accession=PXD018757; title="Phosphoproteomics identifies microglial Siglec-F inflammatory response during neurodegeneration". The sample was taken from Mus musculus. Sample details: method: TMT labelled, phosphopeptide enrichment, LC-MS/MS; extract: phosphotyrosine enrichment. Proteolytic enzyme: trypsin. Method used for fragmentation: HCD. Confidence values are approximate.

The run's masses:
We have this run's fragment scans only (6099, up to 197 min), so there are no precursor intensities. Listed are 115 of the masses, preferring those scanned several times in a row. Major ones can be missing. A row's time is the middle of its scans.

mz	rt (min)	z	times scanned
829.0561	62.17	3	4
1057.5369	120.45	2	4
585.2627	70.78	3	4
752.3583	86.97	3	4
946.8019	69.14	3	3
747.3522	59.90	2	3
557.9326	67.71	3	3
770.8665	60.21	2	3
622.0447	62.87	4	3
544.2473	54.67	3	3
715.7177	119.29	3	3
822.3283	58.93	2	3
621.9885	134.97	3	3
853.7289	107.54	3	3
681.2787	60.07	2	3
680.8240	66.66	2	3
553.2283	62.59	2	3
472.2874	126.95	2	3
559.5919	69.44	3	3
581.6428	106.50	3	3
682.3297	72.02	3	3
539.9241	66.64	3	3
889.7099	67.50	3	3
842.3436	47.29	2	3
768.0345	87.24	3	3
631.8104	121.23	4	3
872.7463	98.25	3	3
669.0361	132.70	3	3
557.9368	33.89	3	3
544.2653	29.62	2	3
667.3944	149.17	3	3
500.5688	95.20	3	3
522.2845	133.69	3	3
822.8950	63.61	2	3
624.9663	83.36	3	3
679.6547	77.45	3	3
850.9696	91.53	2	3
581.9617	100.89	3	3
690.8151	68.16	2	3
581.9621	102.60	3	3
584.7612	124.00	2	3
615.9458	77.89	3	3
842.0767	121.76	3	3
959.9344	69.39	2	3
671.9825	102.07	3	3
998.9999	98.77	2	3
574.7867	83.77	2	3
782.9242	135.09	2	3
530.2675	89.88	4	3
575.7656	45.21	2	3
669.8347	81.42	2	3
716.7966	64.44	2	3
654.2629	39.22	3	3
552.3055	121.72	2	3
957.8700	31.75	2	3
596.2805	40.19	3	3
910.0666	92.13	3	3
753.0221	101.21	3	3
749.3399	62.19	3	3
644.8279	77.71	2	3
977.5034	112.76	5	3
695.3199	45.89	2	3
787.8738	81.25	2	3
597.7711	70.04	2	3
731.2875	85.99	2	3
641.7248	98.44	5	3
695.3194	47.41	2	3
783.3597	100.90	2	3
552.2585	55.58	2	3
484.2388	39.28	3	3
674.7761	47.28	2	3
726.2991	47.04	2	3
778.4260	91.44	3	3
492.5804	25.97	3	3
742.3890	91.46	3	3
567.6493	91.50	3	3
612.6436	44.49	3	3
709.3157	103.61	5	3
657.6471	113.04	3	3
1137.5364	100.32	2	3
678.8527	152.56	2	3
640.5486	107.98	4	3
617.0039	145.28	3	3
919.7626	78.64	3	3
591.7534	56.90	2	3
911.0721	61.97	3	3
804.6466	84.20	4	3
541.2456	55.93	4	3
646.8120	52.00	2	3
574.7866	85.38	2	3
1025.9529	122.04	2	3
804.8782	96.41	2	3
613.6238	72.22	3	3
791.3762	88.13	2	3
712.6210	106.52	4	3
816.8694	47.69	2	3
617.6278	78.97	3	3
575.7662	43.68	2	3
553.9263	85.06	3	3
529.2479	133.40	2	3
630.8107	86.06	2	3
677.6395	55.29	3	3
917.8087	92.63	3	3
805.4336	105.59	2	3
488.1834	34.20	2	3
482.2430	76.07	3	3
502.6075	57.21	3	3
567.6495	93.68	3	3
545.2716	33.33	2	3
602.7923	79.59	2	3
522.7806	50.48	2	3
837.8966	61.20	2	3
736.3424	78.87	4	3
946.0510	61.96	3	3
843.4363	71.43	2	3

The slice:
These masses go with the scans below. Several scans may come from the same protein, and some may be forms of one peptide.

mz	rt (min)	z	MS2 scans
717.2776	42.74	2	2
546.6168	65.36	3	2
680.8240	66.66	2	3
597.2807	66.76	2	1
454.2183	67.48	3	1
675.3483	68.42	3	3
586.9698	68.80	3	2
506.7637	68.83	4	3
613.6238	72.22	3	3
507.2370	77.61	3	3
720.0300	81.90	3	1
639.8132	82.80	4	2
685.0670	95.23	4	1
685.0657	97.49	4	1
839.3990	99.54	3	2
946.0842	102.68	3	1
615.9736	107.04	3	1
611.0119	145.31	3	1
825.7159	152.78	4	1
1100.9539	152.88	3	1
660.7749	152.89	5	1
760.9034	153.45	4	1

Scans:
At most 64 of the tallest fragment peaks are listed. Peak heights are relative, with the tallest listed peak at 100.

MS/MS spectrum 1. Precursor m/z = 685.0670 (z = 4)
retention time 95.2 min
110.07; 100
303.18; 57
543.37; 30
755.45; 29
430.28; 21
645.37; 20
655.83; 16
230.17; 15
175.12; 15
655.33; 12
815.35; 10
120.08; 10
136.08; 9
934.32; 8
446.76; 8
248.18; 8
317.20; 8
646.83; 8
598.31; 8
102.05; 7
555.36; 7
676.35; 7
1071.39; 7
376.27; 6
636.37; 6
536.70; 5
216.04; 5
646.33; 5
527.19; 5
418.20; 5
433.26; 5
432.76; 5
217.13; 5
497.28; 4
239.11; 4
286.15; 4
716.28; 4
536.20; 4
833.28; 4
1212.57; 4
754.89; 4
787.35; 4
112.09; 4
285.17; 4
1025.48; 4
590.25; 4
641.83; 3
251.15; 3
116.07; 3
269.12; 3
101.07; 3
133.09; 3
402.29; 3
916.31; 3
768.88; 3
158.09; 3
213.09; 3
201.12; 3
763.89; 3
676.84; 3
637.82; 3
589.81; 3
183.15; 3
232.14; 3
Fragment assignments: y1 +R at 175.12 | y2 +Q at 303.18 | y3 +D at 418.20 | y5 +GD at 590.25 | y6 +Y(ph) at 833.28 | y7 +T at 934.32 | y8 +H at 1071.39 | y8^2 at 536.20 | b1 +(tmt)-S at 317.20 | b2 +L at 430.28 | b3 +L at 543.37 | b5 +PD at 755.45 | b6^2 +H at 446.76 | b7^2 +T at 497.28 | b9^2 +SD at 598.31 | b10^2 +N at 655.33 | y1-NH3 at 158.09 | y2-H2O at 285.17 | y2-NH3 at 286.15 | y7-H2O at 916.31 | y8-H2O^2 at 527.19 | b10-H2O^2 at 646.33 | b12-NH3^2 at 768.88 | a2 at 402.29 | internal PD at 213.09 | internal HT at 239.11 | internal LH at 251.15 | imm. Q at 101.07 | imm. H at 110.07 | imm. R-NH3 at 112.09 | imm. F at 120.08 | imm. Y at 136.08 | imm. Y(ph) at 216.04 | tag ion at 230.17 | y8^2+i at 536.70 | b10-H2O^2+i at 646.83 | b10^2+i at 655.83
Peptide call: (tmt)-SLLPDHTSDNPFLHTY(ph)GDDQR, very strong
Protein: Glutamate receptor ionotropic, NMDA 2A (Grin2a, P35436)

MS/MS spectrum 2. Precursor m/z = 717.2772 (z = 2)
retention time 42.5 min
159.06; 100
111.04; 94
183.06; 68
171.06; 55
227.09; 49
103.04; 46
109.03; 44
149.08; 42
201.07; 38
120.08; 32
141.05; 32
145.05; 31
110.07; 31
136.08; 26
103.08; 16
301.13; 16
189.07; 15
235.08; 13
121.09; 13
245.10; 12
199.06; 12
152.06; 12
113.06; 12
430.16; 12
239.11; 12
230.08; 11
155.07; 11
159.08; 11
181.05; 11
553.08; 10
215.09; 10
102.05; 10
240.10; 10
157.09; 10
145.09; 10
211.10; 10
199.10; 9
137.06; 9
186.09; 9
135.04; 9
Fragment assignments: nothing assigned
Peptide call: no confident match

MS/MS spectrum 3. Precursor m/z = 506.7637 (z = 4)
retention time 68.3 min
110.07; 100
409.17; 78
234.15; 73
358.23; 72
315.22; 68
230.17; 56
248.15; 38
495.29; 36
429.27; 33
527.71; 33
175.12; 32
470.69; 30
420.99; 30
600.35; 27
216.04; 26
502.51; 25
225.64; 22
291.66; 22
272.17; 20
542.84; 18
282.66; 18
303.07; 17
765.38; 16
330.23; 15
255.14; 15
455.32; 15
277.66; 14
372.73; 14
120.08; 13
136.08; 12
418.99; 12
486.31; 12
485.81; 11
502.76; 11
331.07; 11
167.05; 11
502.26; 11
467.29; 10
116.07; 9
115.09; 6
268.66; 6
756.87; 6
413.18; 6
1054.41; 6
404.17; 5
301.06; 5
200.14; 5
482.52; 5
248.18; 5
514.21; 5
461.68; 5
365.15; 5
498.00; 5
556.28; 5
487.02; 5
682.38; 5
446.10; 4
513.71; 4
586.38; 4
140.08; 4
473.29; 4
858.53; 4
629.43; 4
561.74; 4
Fragment assignments: y1 +R at 175.12 | y2 +P at 272.17 | y3 +K(tmt) at 629.43 | y3^2 at 315.22 | y4^2 +D at 372.73 | y5^2 +L at 429.27 | y6^2 +I at 485.81 | y7^2 +N at 542.84 | y8^2 +D at 600.35 | y10^2 +SY(ph) at 765.38 | y11^3 +H at 556.28 | b1 +(tmt)-Q at 358.23 | b2 +H at 495.29 | b2^2 at 248.15 | b3^2 +S at 291.66 | b4^2 +Y(ph) at 413.18 | b5^2 +D at 470.69 | b6 +N at 1054.41 | b6^2 at 527.71 | y2-NH3 at 255.14 | y10-NH3^2 at 756.87 | b3-H2O^2 at 282.66 | b4-H2O^2 at 404.17 | b5-H2O^2 at 461.68 | a1 at 330.23 | a2 at 467.29 | p-H2O^4 at 502.26 | p-NH3^4 at 502.51 | internal SY(ph)-CO at 303.07 | internal SY(ph) at 331.07 | internal SY(ph)D at 446.10 | internal K(tmt)P at 455.32 | internal DK(tmt) at 473.29 | internal LDK(tmt) at 586.38 | imm. H at 110.07 | imm. Y at 136.08 | imm. Y(ph) at 216.04 | tag ion at 230.17 | y6^2+i at 486.31
Peptide call: (tmt)-QHSY(ph)DNILDK(tmt)PR, very strong
Protein: Glutamate receptor ionotropic, NMDA 2A (Grin2a, P35436)

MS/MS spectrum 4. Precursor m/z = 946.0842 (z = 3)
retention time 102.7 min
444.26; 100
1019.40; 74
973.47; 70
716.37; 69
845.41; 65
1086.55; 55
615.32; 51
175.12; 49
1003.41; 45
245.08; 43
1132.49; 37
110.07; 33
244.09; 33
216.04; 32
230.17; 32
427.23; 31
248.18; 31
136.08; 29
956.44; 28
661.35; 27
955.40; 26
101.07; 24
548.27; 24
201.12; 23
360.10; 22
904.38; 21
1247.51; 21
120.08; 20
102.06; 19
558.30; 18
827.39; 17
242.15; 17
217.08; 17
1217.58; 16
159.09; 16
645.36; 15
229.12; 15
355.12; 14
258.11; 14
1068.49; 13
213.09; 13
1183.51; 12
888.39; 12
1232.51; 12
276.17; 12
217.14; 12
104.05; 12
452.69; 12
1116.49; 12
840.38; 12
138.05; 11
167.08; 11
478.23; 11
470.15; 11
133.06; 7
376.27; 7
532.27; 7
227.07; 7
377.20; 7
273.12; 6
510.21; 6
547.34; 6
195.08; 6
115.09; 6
Fragment assignments: y1 +R at 175.12 | y2 +T at 276.17 | y4 +PA at 444.26 | y5 +N at 558.30 | y6 +G at 615.32 | y7 +T at 716.37 | y8 +E at 845.41 | y9 +Q at 973.47 | y10 +L at 1086.55 | y11 +M at 1217.58 | b1 +(tmt)-M(ox) at 377.20 | b3 +GN at 548.27 | b4 +L at 661.35 | b5 +Y(ph) at 904.38 | b6 +D at 1019.40 | b7 +I at 1132.49 | b8 +D at 1247.51 | y4-NH3 at 427.23 | y8-H2O at 827.39 | y9-NH3 at 956.44 | y9-H2O^2 at 478.23 | b5-CH4SO at 840.38 | b6-CH4SO at 955.40 | b7-CH4SO at 1068.49 | internal DI-CO at 201.12 | internal DE-CO at 217.08 | internal DE-H2O at 227.07 | internal DI at 229.12 | internal LQ at 242.15 | internal DQ at 244.09 | internal DE at 245.08 | internal QE at 258.11 | internal TGN at 273.12 | internal DED at 360.10 | imm. Q at 101.07 | imm. E at 102.06 | imm. M at 104.05 | imm. Y at 136.08 | imm. Y(ph) at 216.04 | tag ion at 230.17
Peptide call: (tmt)-M(ox)GNLY(ph)DIDEDQMLQETGNPATR, very strong
Protein: Glutamate receptor ionotropic, NMDA 2A (Grin2a, P35436)

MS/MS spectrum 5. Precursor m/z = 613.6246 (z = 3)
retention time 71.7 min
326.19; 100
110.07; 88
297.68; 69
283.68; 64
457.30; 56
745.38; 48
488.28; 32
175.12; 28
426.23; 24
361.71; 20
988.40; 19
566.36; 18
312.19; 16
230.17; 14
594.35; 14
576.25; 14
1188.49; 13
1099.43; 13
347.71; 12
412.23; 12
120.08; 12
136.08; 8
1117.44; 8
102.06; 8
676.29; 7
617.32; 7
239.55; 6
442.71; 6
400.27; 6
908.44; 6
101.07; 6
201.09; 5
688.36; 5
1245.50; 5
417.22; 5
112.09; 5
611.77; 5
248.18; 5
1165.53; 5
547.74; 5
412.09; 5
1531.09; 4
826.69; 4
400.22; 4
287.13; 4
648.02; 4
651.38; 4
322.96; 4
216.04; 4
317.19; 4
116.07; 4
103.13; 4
Fragment assignments: y1 +R at 175.12 | y4 +ALE at 488.28 | y5 +E at 617.32 | y6 +A at 688.36 | y7 +G at 745.38 | y8 +Y(ph) at 988.40 | y9 +E at 1117.44 | y10 +A at 1188.49 | b2 +(tmt)-IG at 400.27 | b3 +G at 457.30 | b4 +H at 594.35 | b4^2 at 297.68 | b5 +G at 651.38 | b5^2 at 326.19 | b6^2 +A at 361.71 | b7^2 +E at 426.23 | b8^2 +Y(ph) at 547.74 | b9^2 +G at 576.25 | b10^2 +A at 611.77 | b11^2 +E at 676.29 | y2-NH3 at 287.13 | y3-NH3 at 400.22 | y9-H2O at 1099.43 | b5-H2O^2 at 317.19 | b7-H2O^2 at 417.22 | a4 at 566.36 | internal AE at 201.09 | imm. E at 102.06 | imm. H at 110.07 | imm. R-NH3 at 112.09 | imm. Y at 136.08 | imm. Y(ph) at 216.04 | tag ion at 230.17
Peptide call: (tmt)-IGGHGAEY(ph)GAEALER, very strong
Protein: Alpha globin 1 (Hba-a1, Q91VB8)

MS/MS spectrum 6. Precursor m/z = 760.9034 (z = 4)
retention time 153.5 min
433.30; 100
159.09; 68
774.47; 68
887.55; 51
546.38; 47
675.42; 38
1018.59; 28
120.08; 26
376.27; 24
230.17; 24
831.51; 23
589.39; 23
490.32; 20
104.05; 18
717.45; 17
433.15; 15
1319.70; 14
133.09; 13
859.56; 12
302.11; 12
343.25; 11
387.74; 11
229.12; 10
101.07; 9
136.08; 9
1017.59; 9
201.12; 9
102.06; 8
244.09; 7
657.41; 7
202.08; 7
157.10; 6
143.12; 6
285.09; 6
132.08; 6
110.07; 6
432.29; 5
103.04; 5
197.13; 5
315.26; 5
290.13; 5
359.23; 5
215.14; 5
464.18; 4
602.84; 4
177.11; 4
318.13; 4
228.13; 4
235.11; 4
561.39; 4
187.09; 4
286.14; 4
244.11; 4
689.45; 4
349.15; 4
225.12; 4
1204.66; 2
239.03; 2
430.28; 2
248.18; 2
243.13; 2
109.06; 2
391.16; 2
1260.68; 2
Fragment assignments: y1 +K(tmt) at 376.27 | y2 +G at 433.30 | y3 +L at 546.38 | y4 +E at 675.42 | y6 +GV at 831.51 | y7 +W at 1017.59 | y9 +DQ at 1260.68 | b1 +(tmt)-I at 343.25 | b2 +F at 490.32 | b3 +V at 589.39 | b4 +Q at 717.45 | b5 +G at 774.47 | b6 +I at 887.55 | b7 +M at 1018.59 | b8 +W at 1204.66 | b9 +D at 1319.70 | y4-H2O at 657.41 | a1 at 315.26 | a3 at 561.39 | a4 at 689.45 | a6 at 859.56 | internal GV at 157.10 | internal DI-CO at 201.12 | internal NS at 202.08 | internal EL-CO at 215.14 | internal EL-H2O at 225.12 | internal VQ at 228.13 | internal DI at 229.12 | internal SF at 235.11 | internal EL at 243.13 | internal DQ at 244.09 | internal WG at 244.11 | internal GVE at 286.14 | internal MW-CO at 290.13 | internal WD at 302.11 | internal MW at 318.13 | internal NSF at 349.15 | internal FDQ at 391.16 | internal MWD at 433.15 | internal NSFD at 464.18 | imm. Q at 101.07 | imm. E at 102.06 | imm. M at 104.05 | imm. F at 120.08 | imm. W at 159.09 | tag ion at 230.17
Peptide call: (tmt)-IFVQGIMWDINSFDQWGVELGK(tmt), very strong
Protein: Glucose-6-phosphate isomerase (Gpi, P06745)

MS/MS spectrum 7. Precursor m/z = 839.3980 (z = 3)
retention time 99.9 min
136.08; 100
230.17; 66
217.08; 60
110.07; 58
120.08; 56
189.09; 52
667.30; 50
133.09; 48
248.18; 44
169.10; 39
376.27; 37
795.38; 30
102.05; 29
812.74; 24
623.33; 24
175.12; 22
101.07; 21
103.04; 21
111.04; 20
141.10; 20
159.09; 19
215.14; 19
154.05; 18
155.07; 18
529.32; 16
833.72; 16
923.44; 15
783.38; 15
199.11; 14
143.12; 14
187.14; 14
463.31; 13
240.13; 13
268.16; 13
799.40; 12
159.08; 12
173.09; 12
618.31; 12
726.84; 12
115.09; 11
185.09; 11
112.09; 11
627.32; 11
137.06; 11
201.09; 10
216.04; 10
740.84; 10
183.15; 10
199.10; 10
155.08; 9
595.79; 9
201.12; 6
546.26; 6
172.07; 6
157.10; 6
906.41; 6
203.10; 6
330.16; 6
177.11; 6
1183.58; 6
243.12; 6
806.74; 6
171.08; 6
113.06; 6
Fragment assignments: y1 +K(tmt) at 376.27 | y2 +S at 463.31 | y3 +C(cam) at 623.33 | y5 +GD at 795.38 | y6 +Q at 923.44 | y8 +FL at 1183.58 | b8^2 at 667.30 | b9^2 +F at 740.84 | y6-NH3 at 906.41 | p-H3PO4^3 at 806.74 | p-NH3^3 at 833.72 | internal TEV at 330.16 | imm. Q at 101.07 | imm. E at 102.05 | imm. R-NH3 at 112.09 | imm. F at 120.08 | imm. Y at 136.08 | imm. Y(ph) at 216.04 | tag ion at 230.17
Peptide call: (tmt)-YY(ph)RPTEVDFLQGDC(cam)SK(tmt), moderate; (tmt)-Y(ph)YRPTEVDFLQGDC(cam)SK(tmt), very weak
Localization is not certain.
Protein: GDP-mannose 4,6 dehydratase (Gmds, Q8K0C9)

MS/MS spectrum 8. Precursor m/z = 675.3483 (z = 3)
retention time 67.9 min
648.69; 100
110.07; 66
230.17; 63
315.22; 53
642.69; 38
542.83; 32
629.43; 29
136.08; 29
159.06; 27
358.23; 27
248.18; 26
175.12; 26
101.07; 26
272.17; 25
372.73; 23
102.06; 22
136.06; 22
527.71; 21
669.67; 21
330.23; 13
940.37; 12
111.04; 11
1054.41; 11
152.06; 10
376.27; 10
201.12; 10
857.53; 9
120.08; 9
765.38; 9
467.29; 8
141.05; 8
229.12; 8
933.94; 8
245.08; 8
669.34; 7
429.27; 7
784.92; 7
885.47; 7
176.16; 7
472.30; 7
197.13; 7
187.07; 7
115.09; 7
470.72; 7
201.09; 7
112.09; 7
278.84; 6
The same neutral mass as scan 3, in a different charge state and at about the same time. Recurring here: scan 3's y1, y2, y3, y3^2, y4^2, y5^2, y7^2 and y10^2.
Fragment assignments: y1 +R at 175.12 | y2 +P at 272.17 | y3 +K(tmt) at 629.43 | y3^2 at 315.22 | y4^2 +D at 372.73 | y5 +L at 857.53 | y5^2 at 429.27 | y7^2 +NI at 542.83 | y10^2 +SY(ph)D at 765.38 | b1 +(tmt)-Q at 358.23 | b5 at 940.37 | b6 +N at 1054.41 | b6^2 at 527.71 | a1 at 330.23 | a2 at 467.29 | p-H3PO4^3 at 642.69 | p-H2O^3 at 669.34 | p-NH3^3 at 669.67 | internal LD-CO at 201.12 | internal LD at 229.12 | imm. Q at 101.07 | imm. H at 110.07 | imm. R-NH3 at 112.09 | imm. Y at 136.08 | tag ion at 230.17
Peptide call: (tmt)-QHSY(ph)DNILDK(tmt)PR, strong
Protein: Glutamate receptor ionotropic, NMDA 2A (Grin2a, P35436)

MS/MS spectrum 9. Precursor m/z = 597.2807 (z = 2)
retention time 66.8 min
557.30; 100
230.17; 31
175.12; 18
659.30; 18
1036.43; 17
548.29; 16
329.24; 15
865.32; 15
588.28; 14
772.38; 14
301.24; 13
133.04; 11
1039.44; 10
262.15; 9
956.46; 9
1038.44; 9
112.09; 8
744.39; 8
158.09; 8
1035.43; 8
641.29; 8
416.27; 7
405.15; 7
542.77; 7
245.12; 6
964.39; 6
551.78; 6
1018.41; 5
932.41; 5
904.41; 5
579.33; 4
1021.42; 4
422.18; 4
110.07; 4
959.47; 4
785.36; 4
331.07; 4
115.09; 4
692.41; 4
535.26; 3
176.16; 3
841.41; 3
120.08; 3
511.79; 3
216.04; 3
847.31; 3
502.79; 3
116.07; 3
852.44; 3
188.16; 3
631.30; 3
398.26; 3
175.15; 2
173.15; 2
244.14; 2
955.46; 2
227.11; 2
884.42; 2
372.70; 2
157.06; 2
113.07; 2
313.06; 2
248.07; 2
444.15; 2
Fragment assignments: y1 +R at 175.12 | y2 +S at 262.15 | y3 +C(cam) at 422.18 | y4 +I at 535.26 | y6 +SY(ph) at 865.32 | b1 +(tmt)-V at 329.24 | b2 +S at 416.27 | b3 +Y(ph) at 659.30 | b4 +I at 772.38 | b5 +C(cam) at 932.41 | y1-NH3 at 158.09 | y2-H2O at 244.14 | y2-NH3 at 245.12 | y3-NH3 at 405.15 | y6-H2O at 847.31 | b2-H2O at 398.26 | b3-H2O at 641.29 | a1 at 301.24 | a3 at 631.30 | a4 at 744.39 | a5 at 904.41 | p-H3PO4^2 at 548.29 | p-H2O^2 at 588.28 | internal SY(ph)I at 444.15 | imm. R-NH3 at 112.09 | imm. C(cam) at 133.04 | imm. Y(ph) at 216.04 | tag ion at 230.17
Peptide call: (tmt)-VSY(ph)IC(cam)SR, very strong
Protein: Glycogen synthase kinase-3 alpha (Gsk3a, Q2NL51) (or a close relative)

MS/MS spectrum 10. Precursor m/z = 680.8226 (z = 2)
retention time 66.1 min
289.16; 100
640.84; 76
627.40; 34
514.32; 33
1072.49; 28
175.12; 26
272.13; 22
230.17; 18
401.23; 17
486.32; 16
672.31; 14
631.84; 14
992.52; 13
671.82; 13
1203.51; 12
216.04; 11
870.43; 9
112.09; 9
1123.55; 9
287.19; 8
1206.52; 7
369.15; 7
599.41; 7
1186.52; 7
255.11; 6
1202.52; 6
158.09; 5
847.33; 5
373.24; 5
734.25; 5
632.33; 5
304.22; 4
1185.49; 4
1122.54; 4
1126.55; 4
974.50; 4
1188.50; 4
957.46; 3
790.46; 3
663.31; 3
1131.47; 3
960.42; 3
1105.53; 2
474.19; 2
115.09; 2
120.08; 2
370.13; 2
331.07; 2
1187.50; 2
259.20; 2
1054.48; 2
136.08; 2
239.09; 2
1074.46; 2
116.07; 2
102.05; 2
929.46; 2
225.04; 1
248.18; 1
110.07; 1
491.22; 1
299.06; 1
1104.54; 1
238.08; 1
Fragment assignments: y1 +R at 175.12 | y2 +N at 289.16 | y4 +SD at 491.22 | y5 +Y(ph) at 734.25 | y6 +I at 847.33 | y7 +L at 960.42 | y8 +N at 1074.46 | b1 +(tmt)-G at 287.19 | b2 +N at 401.23 | b3 +L at 514.32 | b4 +I at 627.40 | b5 +Y(ph) at 870.43 | b6 +S at 957.46 | b7 +D at 1072.49 | y1-NH3 at 158.09 | y2-NH3 at 272.13 | y4-NH3 at 474.19 | b7-H2O at 1054.48 | a1 at 259.20 | a2 at 373.24 | a3 at 486.32 | a4 at 599.41 | a6 at 929.46 | p-H3PO4^2 at 631.84 | p-H2O^2 at 671.82 | p-NH3^2 at 672.31 | internal Y(ph)S at 331.07 | imm. R-NH3 at 112.09 | imm. Y at 136.08 | imm. Y(ph) at 216.04 | tag ion at 230.17
Peptide call: (tmt)-GNLIY(ph)SDNR, very strong
Protein: Glutamate receptor ionotropic, NMDA 2A (Grin2a, P35436)

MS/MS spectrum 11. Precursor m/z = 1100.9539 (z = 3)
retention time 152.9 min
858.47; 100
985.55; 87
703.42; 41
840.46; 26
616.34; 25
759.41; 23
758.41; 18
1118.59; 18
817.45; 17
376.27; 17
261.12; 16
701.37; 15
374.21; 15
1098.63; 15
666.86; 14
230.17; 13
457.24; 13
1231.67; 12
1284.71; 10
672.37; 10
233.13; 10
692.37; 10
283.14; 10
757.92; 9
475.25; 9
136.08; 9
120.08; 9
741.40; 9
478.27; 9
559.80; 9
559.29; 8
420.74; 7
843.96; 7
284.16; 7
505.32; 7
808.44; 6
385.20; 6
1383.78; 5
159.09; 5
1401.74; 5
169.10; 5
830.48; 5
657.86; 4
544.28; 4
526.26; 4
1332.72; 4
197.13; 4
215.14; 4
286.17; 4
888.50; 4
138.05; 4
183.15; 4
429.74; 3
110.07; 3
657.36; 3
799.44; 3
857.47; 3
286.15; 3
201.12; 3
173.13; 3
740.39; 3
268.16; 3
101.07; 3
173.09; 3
Fragment assignments: y1 +K(tmt) at 376.27 | y2 +E at 505.32 | y4 +PT at 703.42 | y5 +N at 817.45 | y6 +A at 888.50 | y7 +P at 985.55 | y8 +L at 1098.63 | y9 +W at 1284.71 | y10 +V at 1383.78 | b3 +(tmt)-EAE at 559.29 | b4 +I at 672.37 | b5 +S at 759.41 | b6 +V at 858.47 | b8 +PY at 1118.59 | b9 +L at 1231.67 | b10 +T at 1332.72 | b5-H2O at 741.40 | b6-H2O at 840.46 | b11-H2O at 1401.74 | a6 at 830.48 | internal PA at 169.10 | internal TA at 173.09 | internal IS-CO at 173.13 | internal VP at 197.13 | internal IS at 201.12 | internal LT at 215.14 | internal PY-CO at 233.13 | internal PY at 261.12 | internal ITA-H2O at 268.16 | internal PAN at 283.14 | internal SVP at 284.16 | internal VW at 286.15 | internal ITA at 286.17 | internal PYL at 374.21 | internal PYLT at 475.25 | imm. Y at 136.08 | imm. W at 159.09 | tag ion at 230.17
Peptide call: (tmt)-EAEISVPYLTSITALVVWLPANPTEK(tmt) picked at isotope +1, very strong
Protein: Microtubule-associated protein 1A (Map1a, Q9QYR6)

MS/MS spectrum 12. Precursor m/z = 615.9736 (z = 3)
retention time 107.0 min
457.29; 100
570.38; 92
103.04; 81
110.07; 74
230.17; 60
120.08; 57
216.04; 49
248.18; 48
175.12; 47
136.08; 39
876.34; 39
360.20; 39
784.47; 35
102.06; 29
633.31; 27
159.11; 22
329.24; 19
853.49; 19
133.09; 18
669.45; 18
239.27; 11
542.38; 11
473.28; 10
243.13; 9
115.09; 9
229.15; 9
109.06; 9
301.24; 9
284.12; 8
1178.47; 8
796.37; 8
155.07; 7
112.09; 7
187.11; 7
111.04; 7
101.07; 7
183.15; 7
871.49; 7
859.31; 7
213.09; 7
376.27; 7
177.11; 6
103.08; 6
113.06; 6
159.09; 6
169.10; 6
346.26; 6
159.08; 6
Fragment assignments: y1 +R at 175.12 | y3 +GQ at 360.20 | y4 +I at 473.28 | y5 +C(cam) at 633.31 | y6 +Y(ph) at 876.34 | b1 +(tmt)-V at 329.24 | b2 +Q at 457.29 | b3 +L at 570.38 | b4 +V at 669.45 | b5 +D at 784.47 | y6-NH3 at 859.31 | b6-H2O at 853.49 | a1 at 301.24 | a3 at 542.38 | internal SV-CO at 159.11 | internal SV-H2O at 169.10 | internal SV at 187.11 | imm. Q at 101.07 | imm. R-NH3 at 112.09 | imm. Y at 136.08 | imm. Y(ph) at 216.04 | tag ion at 230.17
Peptide call: (tmt)-VQLVDSVY(ph)C(cam)IGQR, very strong
Protein: Cytoplasmic protein NCK2 (Nck2, O55033)

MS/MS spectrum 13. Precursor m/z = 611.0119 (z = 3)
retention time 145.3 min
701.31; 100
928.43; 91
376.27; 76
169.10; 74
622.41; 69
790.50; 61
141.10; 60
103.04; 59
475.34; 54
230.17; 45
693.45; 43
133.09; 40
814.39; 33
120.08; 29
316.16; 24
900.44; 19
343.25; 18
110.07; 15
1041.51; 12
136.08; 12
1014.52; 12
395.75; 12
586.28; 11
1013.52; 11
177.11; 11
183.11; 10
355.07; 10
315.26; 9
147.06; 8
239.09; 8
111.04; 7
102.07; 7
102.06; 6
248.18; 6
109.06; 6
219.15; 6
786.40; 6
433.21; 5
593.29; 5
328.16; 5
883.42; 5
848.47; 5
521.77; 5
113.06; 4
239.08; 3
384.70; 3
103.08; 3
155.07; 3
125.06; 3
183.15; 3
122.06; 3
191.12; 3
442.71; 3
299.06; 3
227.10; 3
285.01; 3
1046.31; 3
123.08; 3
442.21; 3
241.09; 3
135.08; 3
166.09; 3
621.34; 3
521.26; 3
Fragment assignments: y1 +K(tmt) at 376.27 | y2 +V at 475.34 | y3 +F at 622.41 | y4 +A at 693.45 | y5 +P at 790.50 | y5^2 at 395.75 | b1 +(tmt)-I at 343.25 | b2 +Y(ph) at 586.28 | b3 +D at 701.31 | b4 +L at 814.39 | b5 +N at 928.43 | b6 +I at 1041.51 | a1 at 315.26 | a4 at 786.40 | a5 at 900.44 | a6 at 1013.52 | internal PA-CO at 141.10 | internal PA at 169.10 | internal PAF at 316.16 | imm. F at 120.08 | imm. Y at 136.08 | tag ion at 230.17 | a6+i at 1014.52
Peptide call: (tmt)-IY(ph)DLNIPAFVK(tmt), very strong
Protein: Cytoplasmic protein NCK2 (Nck2, O55033)

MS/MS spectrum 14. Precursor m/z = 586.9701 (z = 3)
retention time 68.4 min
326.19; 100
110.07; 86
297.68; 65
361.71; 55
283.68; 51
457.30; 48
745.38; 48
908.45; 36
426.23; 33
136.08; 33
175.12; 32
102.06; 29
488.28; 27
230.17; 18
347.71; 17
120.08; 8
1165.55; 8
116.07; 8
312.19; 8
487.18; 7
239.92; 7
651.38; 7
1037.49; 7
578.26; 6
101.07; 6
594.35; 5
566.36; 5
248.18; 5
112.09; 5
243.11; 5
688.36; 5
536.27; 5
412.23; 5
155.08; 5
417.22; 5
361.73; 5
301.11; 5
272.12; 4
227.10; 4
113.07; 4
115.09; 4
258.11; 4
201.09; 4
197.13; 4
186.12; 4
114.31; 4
Against scan 5, this peptide measures about 79.96 Da lighter. The peaks in common include scan 5's b5, b5^2, b6^2, b7^2, y1, y4, y6 and y7. Shifted by that mass, divided by the ion's charge: scan 5's b9^2 to 536.27, y8 to 908.45, y9 to 1037.49.
Fragment assignments: y1 +R at 175.12 | y4 +ALE at 488.28 | y6 +AE at 688.36 | y7 +G at 745.38 | y8 +Y at 908.45 | y9 +E at 1037.49 | y11 +GA at 1165.55 | b3 +(tmt)-IGG at 457.30 | b4 +H at 594.35 | b4^2 at 297.68 | b5 +G at 651.38 | b5^2 at 326.19 | b6^2 +A at 361.71 | b7^2 +E at 426.23 | b9^2 +YG at 536.27 | b7-H2O^2 at 417.22 | a4 at 566.36 | internal AE at 201.09 | internal GAE at 258.11 | internal AEA at 272.12 | imm. E at 102.06 | imm. H at 110.07 | imm. R-NH3 at 112.09 | imm. Y at 136.08 | tag ion at 230.17
Peptide call: (tmt)-IGGHGAEYGAEALER, very strong
Protein: Alpha globin 1 (Hba-a1, Q91VB8)

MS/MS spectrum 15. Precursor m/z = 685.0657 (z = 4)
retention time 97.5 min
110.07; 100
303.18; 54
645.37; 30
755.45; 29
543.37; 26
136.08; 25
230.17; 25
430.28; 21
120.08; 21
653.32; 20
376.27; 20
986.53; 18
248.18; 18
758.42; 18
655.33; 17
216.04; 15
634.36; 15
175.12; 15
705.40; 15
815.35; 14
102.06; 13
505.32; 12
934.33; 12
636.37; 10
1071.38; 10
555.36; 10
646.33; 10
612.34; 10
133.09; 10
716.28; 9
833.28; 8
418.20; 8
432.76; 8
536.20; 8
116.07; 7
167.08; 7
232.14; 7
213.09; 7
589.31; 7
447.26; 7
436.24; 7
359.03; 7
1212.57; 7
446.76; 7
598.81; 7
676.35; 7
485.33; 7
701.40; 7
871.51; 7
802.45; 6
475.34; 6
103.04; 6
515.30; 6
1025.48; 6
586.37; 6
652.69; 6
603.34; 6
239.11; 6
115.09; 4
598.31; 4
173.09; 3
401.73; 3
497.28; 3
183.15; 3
The same precursor as scan 1, but 2 min later. Shared peaks include that scan's b10^2, y1, y2, y3, y6, y7, y8 and y8^2.
Fragment assignments: y1 +R at 175.12 | y2 +Q at 303.18 | y3 +D at 418.20 | y6 +Y(ph)GD at 833.28 | y7 +T at 934.33 | y8 +H at 1071.38 | y8^2 at 536.20 | b2 +(tmt)-SL at 430.28 | b3 +L at 543.37 | b5 +PD at 755.45 | b6^2 +H at 446.76 | b7^2 +T at 497.28 | b9^2 +SD at 598.31 | b10^2 +N at 655.33 | b9-H2O^2 at 589.31 | b10-H2O^2 at 646.33 | internal PD at 213.09 | internal HT at 239.11 | imm. H at 110.07 | imm. F at 120.08 | imm. Y at 136.08 | imm. Y(ph) at 216.04 | tag ion at 230.17 | b6^2+i at 447.26
Peptide call: (tmt)-SLLPDHTSDNPFLHTY(ph)GDDQR, very strong
Protein: Glutamate receptor ionotropic, NMDA 2A (Grin2a, P35436)

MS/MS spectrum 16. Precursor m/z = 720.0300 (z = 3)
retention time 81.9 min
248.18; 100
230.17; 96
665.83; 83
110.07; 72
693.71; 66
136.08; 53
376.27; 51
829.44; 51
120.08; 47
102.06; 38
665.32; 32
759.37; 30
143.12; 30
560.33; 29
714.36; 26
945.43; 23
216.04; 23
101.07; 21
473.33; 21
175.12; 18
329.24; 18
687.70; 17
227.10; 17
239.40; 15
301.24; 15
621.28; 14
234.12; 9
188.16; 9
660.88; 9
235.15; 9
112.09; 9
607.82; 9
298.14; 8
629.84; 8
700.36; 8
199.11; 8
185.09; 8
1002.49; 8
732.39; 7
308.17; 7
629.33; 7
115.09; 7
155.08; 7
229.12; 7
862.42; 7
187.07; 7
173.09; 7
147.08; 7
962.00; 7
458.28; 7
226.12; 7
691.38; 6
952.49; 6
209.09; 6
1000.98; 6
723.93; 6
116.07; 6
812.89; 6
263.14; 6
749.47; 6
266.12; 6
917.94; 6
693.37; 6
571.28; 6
Fragment assignments: y1 +K(tmt) at 376.27 | y3 +Y(ph)L at 732.39 | y4 +P at 829.44 | y9^2 at 700.36 | b1 +(tmt)-V at 329.24 | b2 +E at 458.28 | b5 +EGD at 759.37 | b7 +GE at 945.43 | b10^2 +IRD at 665.32 | a1 at 301.24 | p-NH3^3 at 714.36 | imm. E at 102.06 | imm. R-NH3 at 112.09 | imm. Y at 136.08 | imm. Y(ph) at 216.04 | tag ion at 230.17
Peptide call: (tmt)-VEEGDGEIRDPY(ph)LK(tmt), very strong
Protein: Adenylate cyclase type 2 (Adcy2, Q80TL1)

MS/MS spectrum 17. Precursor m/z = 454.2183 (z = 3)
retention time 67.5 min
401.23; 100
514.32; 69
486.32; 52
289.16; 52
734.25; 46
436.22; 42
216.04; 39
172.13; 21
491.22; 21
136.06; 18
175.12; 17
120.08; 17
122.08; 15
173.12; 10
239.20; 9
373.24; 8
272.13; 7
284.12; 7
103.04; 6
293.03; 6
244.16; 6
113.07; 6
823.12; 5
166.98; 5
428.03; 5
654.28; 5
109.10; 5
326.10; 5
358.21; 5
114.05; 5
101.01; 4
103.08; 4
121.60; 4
Same neutral mass as scan 10, at another charge. The peaks in common include scan 10's b2, b3, y1, y2, y4 and y5.
Fragment assignments: y1 +R at 175.12 | y2 +N at 289.16 | y4 +SD at 491.22 | y5 +Y(ph) at 734.25 | b2 +(tmt)-GN at 401.23 | b3 +L at 514.32 | y2-NH3 at 272.13 | a2 at 373.24 | a3 at 486.32 | imm. Y(ph) at 216.04
Peptide call: (tmt)-GNLIY(ph)SDNR, very strong
Protein: Glutamate receptor ionotropic, NMDA 2A (Grin2a, P35436)

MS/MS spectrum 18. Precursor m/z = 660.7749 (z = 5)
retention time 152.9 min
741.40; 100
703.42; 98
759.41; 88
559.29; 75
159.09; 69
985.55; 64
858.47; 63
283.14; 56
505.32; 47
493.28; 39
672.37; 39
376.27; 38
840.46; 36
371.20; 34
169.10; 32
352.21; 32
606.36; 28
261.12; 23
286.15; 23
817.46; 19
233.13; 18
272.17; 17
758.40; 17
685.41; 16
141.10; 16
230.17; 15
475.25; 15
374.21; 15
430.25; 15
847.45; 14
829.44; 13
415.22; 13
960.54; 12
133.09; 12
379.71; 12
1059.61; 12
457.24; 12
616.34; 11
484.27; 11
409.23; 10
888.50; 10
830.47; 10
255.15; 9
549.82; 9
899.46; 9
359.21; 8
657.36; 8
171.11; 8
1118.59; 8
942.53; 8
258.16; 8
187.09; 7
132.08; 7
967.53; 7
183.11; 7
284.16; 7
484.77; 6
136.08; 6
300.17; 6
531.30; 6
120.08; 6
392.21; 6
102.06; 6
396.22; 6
Fragment assignments: y1 +K(tmt) at 376.27 | y2 +E at 505.32 | y3 +T at 606.36 | y4 +P at 703.42 | y4^2 at 352.21 | y5 +N at 817.46 | y5^2 at 409.23 | y6 +A at 888.50 | y7 +P at 985.55 | y7^2 at 493.28 | y8^2 +L at 549.82 | b1 +(tmt)-E at 359.21 | b2 +A at 430.25 | b3 +E at 559.29 | b4 +I at 672.37 | b5 +S at 759.41 | b6 +V at 858.47 | b8 +PY at 1118.59 | y4-H2O at 685.41 | y7-H2O at 967.53 | y7-H2O^2 at 484.27 | y7-NH3^2 at 484.77 | b5-H2O at 741.40 | b6-H2O at 840.46 | a3 at 531.30 | internal PA-CO at 141.10 | internal PA at 169.10 | internal PY-CO at 233.13 | internal VW-CO at 258.16 | internal PY at 261.12 | internal WL-CO at 272.17 | internal PAN at 283.14 | internal SVP at 284.16 | internal VW at 286.15 | internal WL at 300.17 | internal PYL at 374.21 | internal LPAN at 396.22 | internal PYLT at 475.25 | imm. E at 102.06 | imm. Y at 136.08 | imm. W at 159.09 | tag ion at 230.17
Peptide call: (tmt)-EAEISVPYLTSITALVVWLPANPTEK(tmt), very strong
Protein: Microtubule-associated protein 1A (Map1a, Q9QYR6)

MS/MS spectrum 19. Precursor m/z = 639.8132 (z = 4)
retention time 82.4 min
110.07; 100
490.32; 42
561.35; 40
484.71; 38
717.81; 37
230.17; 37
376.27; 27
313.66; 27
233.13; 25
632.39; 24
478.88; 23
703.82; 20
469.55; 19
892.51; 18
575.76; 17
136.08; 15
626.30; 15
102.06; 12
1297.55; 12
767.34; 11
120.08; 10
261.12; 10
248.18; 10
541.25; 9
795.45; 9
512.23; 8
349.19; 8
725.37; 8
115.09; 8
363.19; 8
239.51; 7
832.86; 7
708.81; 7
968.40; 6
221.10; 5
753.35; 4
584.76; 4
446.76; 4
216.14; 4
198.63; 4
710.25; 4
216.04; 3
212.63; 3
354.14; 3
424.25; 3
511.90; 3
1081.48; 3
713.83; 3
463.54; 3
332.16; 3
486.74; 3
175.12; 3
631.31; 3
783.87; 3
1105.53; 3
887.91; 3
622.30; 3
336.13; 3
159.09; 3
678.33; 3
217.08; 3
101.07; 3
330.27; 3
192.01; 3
Fragment assignments: y1 +K(tmt) at 376.27 | y2 +N at 490.32 | y3 +A at 561.35 | y4 +A at 632.39 | y5 +Y at 795.45 | y6 +P at 892.51 | y6^2 at 446.76 | b2 +(tmt)-GH at 424.25 | b2^2 at 212.63 | b4 +SD at 626.30 | b4^2 at 313.66 | b5 +V at 725.37 | b5^2 at 363.19 | b6 +Y(ph) at 968.40 | b6^2 at 484.71 | b7 +I at 1081.48 | b7^2 at 541.25 | b8^2 +S at 584.76 | b9 +E at 1297.55 | b10^2 +H at 717.81 | b10^3 at 478.88 | b11^2 +V at 767.34 | b11^3 at 511.90 | b12^2 +M at 832.86 | b8-H2O^2 at 575.76 | b10-H2O^2 at 708.81 | internal SE at 217.08 | internal PY-CO at 233.13 | internal PY at 261.12 | internal PYA at 332.16 | internal SEH-H2O at 336.13 | internal SEH at 354.14 | imm. E at 102.06 | imm. H at 110.07 | imm. Y at 136.08 | imm. Y(ph) at 216.04 | tag ion at 230.17
Peptide call: (tmt)-GHSDVY(ph)ISEHVMPYAANK(tmt), very strong
Protein: Glutamate receptor ionotropic, NMDA 2A (Grin2a, P35436)

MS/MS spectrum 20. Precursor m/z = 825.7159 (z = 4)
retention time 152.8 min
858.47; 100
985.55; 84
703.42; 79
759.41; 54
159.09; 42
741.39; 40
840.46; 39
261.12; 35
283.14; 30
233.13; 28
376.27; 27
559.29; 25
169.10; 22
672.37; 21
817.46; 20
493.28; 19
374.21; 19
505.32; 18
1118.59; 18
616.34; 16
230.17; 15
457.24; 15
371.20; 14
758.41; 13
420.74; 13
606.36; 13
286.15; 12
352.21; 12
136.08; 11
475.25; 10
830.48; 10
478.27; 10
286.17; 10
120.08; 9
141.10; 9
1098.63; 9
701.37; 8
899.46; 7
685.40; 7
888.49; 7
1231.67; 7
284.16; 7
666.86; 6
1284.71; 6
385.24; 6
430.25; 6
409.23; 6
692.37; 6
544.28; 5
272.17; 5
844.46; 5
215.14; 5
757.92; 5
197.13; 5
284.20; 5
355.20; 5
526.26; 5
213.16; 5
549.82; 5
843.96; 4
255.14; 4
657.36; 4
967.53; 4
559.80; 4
The same neutral mass as scan 18, at another charge and at about the same time. Recurring here: that scan's y4, y4^2, y5, y5^2, y6, y7, y7^2 and y8^2.
Fragment assignments: y1 +K(tmt) at 376.27 | y2 +E at 505.32 | y3 +T at 606.36 | y4 +P at 703.42 | y4^2 at 352.21 | y5 +N at 817.46 | y5^2 at 409.23 | y6 +A at 888.49 | y7 +P at 985.55 | y7^2 at 493.28 | y8 +L at 1098.63 | y8^2 at 549.82 | y9 +W at 1284.71 | b2 +(tmt)-EA at 430.25 | b3 +E at 559.29 | b4 +I at 672.37 | b5 +S at 759.41 | b6 +V at 858.47 | b8 +PY at 1118.59 | b9 +L at 1231.67 | y4-H2O at 685.40 | y7-H2O at 967.53 | b5-H2O at 741.39 | b6-H2O at 840.46 | a6 at 830.48 | internal PA-CO at 141.10 | internal PA at 169.10 | internal VP at 197.13 | internal LV at 213.16 | internal LT at 215.14 | internal PY-CO at 233.13 | internal PY at 261.12 | internal PAN at 283.14 | internal SVP at 284.16 | internal ALV at 284.20 | internal VW at 286.15 | internal ITA at 286.17 | internal PYL at 374.21 | internal TALV at 385.24 | internal PYLT at 475.25 | imm. Y at 136.08 | imm. W at 159.09 | tag ion at 230.17
Peptide call: (tmt)-EAEISVPYLTSITALVVWLPANPTEK(tmt), very strong
Protein: Microtubule-associated protein 1A (Map1a, Q9QYR6)

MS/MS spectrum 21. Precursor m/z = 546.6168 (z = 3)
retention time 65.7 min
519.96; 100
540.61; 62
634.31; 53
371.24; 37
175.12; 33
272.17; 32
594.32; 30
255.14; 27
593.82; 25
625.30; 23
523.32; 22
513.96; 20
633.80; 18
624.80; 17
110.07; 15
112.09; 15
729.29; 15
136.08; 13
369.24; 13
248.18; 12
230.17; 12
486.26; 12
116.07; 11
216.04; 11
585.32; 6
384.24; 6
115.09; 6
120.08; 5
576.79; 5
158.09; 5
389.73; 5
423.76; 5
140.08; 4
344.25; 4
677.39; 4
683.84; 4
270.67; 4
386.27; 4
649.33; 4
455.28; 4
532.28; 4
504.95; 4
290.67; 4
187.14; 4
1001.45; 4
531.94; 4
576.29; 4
Fragment assignments: nothing assigned
Peptide call: unknown

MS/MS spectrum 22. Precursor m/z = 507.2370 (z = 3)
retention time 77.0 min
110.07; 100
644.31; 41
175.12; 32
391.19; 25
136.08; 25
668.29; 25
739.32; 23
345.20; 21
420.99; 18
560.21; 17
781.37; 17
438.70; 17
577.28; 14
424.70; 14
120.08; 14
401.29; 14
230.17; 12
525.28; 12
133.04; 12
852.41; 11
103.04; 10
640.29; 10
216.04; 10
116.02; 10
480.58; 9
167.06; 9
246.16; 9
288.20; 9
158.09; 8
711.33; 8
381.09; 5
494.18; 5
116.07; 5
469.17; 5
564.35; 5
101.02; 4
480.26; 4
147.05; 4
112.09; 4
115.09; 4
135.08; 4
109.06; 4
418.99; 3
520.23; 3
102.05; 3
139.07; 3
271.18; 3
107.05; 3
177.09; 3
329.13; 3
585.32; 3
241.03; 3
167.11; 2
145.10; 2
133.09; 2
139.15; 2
Fragment assignments: y1 +R at 175.12 | y2 +I at 288.20 | y3 +L at 401.29 | y4 +Y(ph) at 644.31 | y5 +H at 781.37 | y5^2 at 391.19 | y6 +A at 852.41 | b1 +(tmt)-D at 345.20 | b3 +YC(cam) at 668.29 | b4 +A at 739.32 | b5^2 +H at 438.70 | b6^2 +Y(ph) at 560.21 | y1-NH3 at 158.09 | y2-NH3 at 271.18 | a2 at 480.26 | a3 at 640.29 | a4 at 711.33 | internal HY(ph) at 381.09 | internal HY(ph)L at 494.18 | imm. H at 110.07 | imm. R-NH3 at 112.09 | imm. C(cam) at 133.04 | imm. Y at 136.08 | imm. Y(ph) at 216.04 | tag ion at 230.17
Peptide call: (tmt)-DYC(cam)AHY(ph)LIR, very strong
Protein: NADH dehydrogenase [ubiquinone] 1 beta subcomplex subunit 7 (Ndufb7, Q9CR61)

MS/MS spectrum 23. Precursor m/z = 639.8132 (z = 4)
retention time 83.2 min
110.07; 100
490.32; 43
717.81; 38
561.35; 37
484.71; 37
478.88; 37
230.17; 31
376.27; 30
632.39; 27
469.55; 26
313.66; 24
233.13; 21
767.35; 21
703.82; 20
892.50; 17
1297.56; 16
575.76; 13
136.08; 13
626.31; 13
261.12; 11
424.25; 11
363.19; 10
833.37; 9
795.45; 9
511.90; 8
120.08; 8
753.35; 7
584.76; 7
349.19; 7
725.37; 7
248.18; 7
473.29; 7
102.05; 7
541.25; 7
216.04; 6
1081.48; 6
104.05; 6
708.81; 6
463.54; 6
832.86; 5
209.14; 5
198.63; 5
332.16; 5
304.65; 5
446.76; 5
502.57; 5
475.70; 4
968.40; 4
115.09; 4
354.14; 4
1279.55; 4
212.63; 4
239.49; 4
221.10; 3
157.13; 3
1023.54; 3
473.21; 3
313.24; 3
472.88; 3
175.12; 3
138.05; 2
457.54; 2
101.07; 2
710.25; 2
The same precursor as scan 19. Recurring here: scan 19's b12^2, y1, y2, y3, y4, y5, y6 and y6^2.
Fragment assignments: y1 +K(tmt) at 376.27 | y2 +N at 490.32 | y3 +A at 561.35 | y4 +A at 632.39 | y5 +Y at 795.45 | y6 +P at 892.50 | y6^2 at 446.76 | y7 +M at 1023.54 | b2 +(tmt)-GH at 424.25 | b2^2 at 212.63 | b4 +SD at 626.31 | b4^2 at 313.66 | b5 +V at 725.37 | b5^2 at 363.19 | b6 +Y(ph) at 968.40 | b6^2 at 484.71 | b7 +I at 1081.48 | b7^2 at 541.25 | b8^2 +S at 584.76 | b9 +E at 1297.56 | b10^2 +H at 717.81 | b10^3 at 478.88 | b11^2 +V at 767.35 | b11^3 at 511.90 | b12^2 +M at 832.86 | y2-NH3 at 473.29 | b4-H2O^2 at 304.65 | b6-H2O^2 at 475.70 | b8-H2O^2 at 575.76 | b9-H2O at 1279.55 | b10-H2O^2 at 708.81 | internal PY-CO at 233.13 | internal PY at 261.12 | internal PYA at 332.16 | internal SEH at 354.14 | imm. E at 102.05 | imm. M at 104.05 | imm. H at 110.07 | imm. Y at 136.08 | imm. Y(ph) at 216.04 | tag ion at 230.17 | b12^2+i at 833.37
Peptide call: (tmt)-GHSDVY(ph)ISEHVMPYAANK(tmt), very strong
Protein: Glutamate receptor ionotropic, NMDA 2A (Grin2a, P35436)

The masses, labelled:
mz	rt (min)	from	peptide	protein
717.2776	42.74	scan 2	unlabelled	-
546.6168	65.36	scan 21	unlabelled	-
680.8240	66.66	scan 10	(tmt)-GNLIY(ph)SDNR	Grin2a
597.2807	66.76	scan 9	(tmt)-VSY(ph)IC(cam)SR	Gsk3a (or a close relative)
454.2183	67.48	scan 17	(tmt)-GNLIY(ph)SDNR	Grin2a
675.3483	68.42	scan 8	(tmt)-QHSY(ph)DNILDK(tmt)PR	Grin2a
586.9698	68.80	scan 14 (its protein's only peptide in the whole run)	(tmt)-IGGHGAEYGAEALER	Hba-a1 (rests on one peptide)
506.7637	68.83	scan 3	(tmt)-QHSY(ph)DNILDK(tmt)PR	Grin2a
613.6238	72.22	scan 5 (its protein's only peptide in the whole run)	(tmt)-IGGHGAEY(ph)GAEALER	Hba-a1 (rests on one peptide)
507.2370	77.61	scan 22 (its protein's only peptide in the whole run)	(tmt)-DYC(cam)AHY(ph)LIR	Ndufb7 (rests on one peptide)
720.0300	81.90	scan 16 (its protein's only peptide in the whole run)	(tmt)-VEEGDGEIRDPY(ph)LK(tmt)	Adcy2 (rests on one peptide)
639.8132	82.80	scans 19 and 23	(tmt)-GHSDVY(ph)ISEHVMPYAANK(tmt)	Grin2a
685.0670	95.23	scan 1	(tmt)-SLLPDHTSDNPFLHTY(ph)GDDQR	Grin2a
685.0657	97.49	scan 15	(tmt)-SLLPDHTSDNPFLHTY(ph)GDDQR	Grin2a
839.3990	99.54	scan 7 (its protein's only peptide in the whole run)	(tmt)-YY(ph)RPTEVDFLQGDC(cam)SK(tmt) (site uncertain)	Gmds (rests on one peptide)
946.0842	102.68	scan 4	(tmt)-M(ox)GNLY(ph)DIDEDQMLQETGNPATR	Grin2a
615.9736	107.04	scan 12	(tmt)-VQLVDSVY(ph)C(cam)IGQR	Nck2
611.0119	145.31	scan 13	(tmt)-IY(ph)DLNIPAFVK(tmt)	Nck2
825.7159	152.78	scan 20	(tmt)-EAEISVPYLTSITALVVWLPANPTEK(tmt)	Map1a
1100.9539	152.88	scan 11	(tmt)-EAEISVPYLTSITALVVWLPANPTEK(tmt) picked at isotope +1	Map1a
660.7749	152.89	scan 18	(tmt)-EAEISVPYLTSITALVVWLPANPTEK(tmt)	Map1a
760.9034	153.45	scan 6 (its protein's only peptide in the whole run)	(tmt)-IFVQGIMWDINSFDQWGVELGK(tmt)	Gpi (rests on one peptide)

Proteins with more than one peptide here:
- Scans 1, 3, 4, 8, 10, 15, 17, 19 and 23: 5 peptides of Glutamate receptor ionotropic, NMDA 2A (Grin2a, P35436). These scans cover residues 939-947, 1242-1263, 1289-1300, 1356-1376 and 1418-1435 of its 1464 residues.
- Scans 12 and 13: 2 peptides of Cytoplasmic protein NCK2 (Nck2, O55033). These scans cover residues 109-119 and 335-347 of its 380 residues.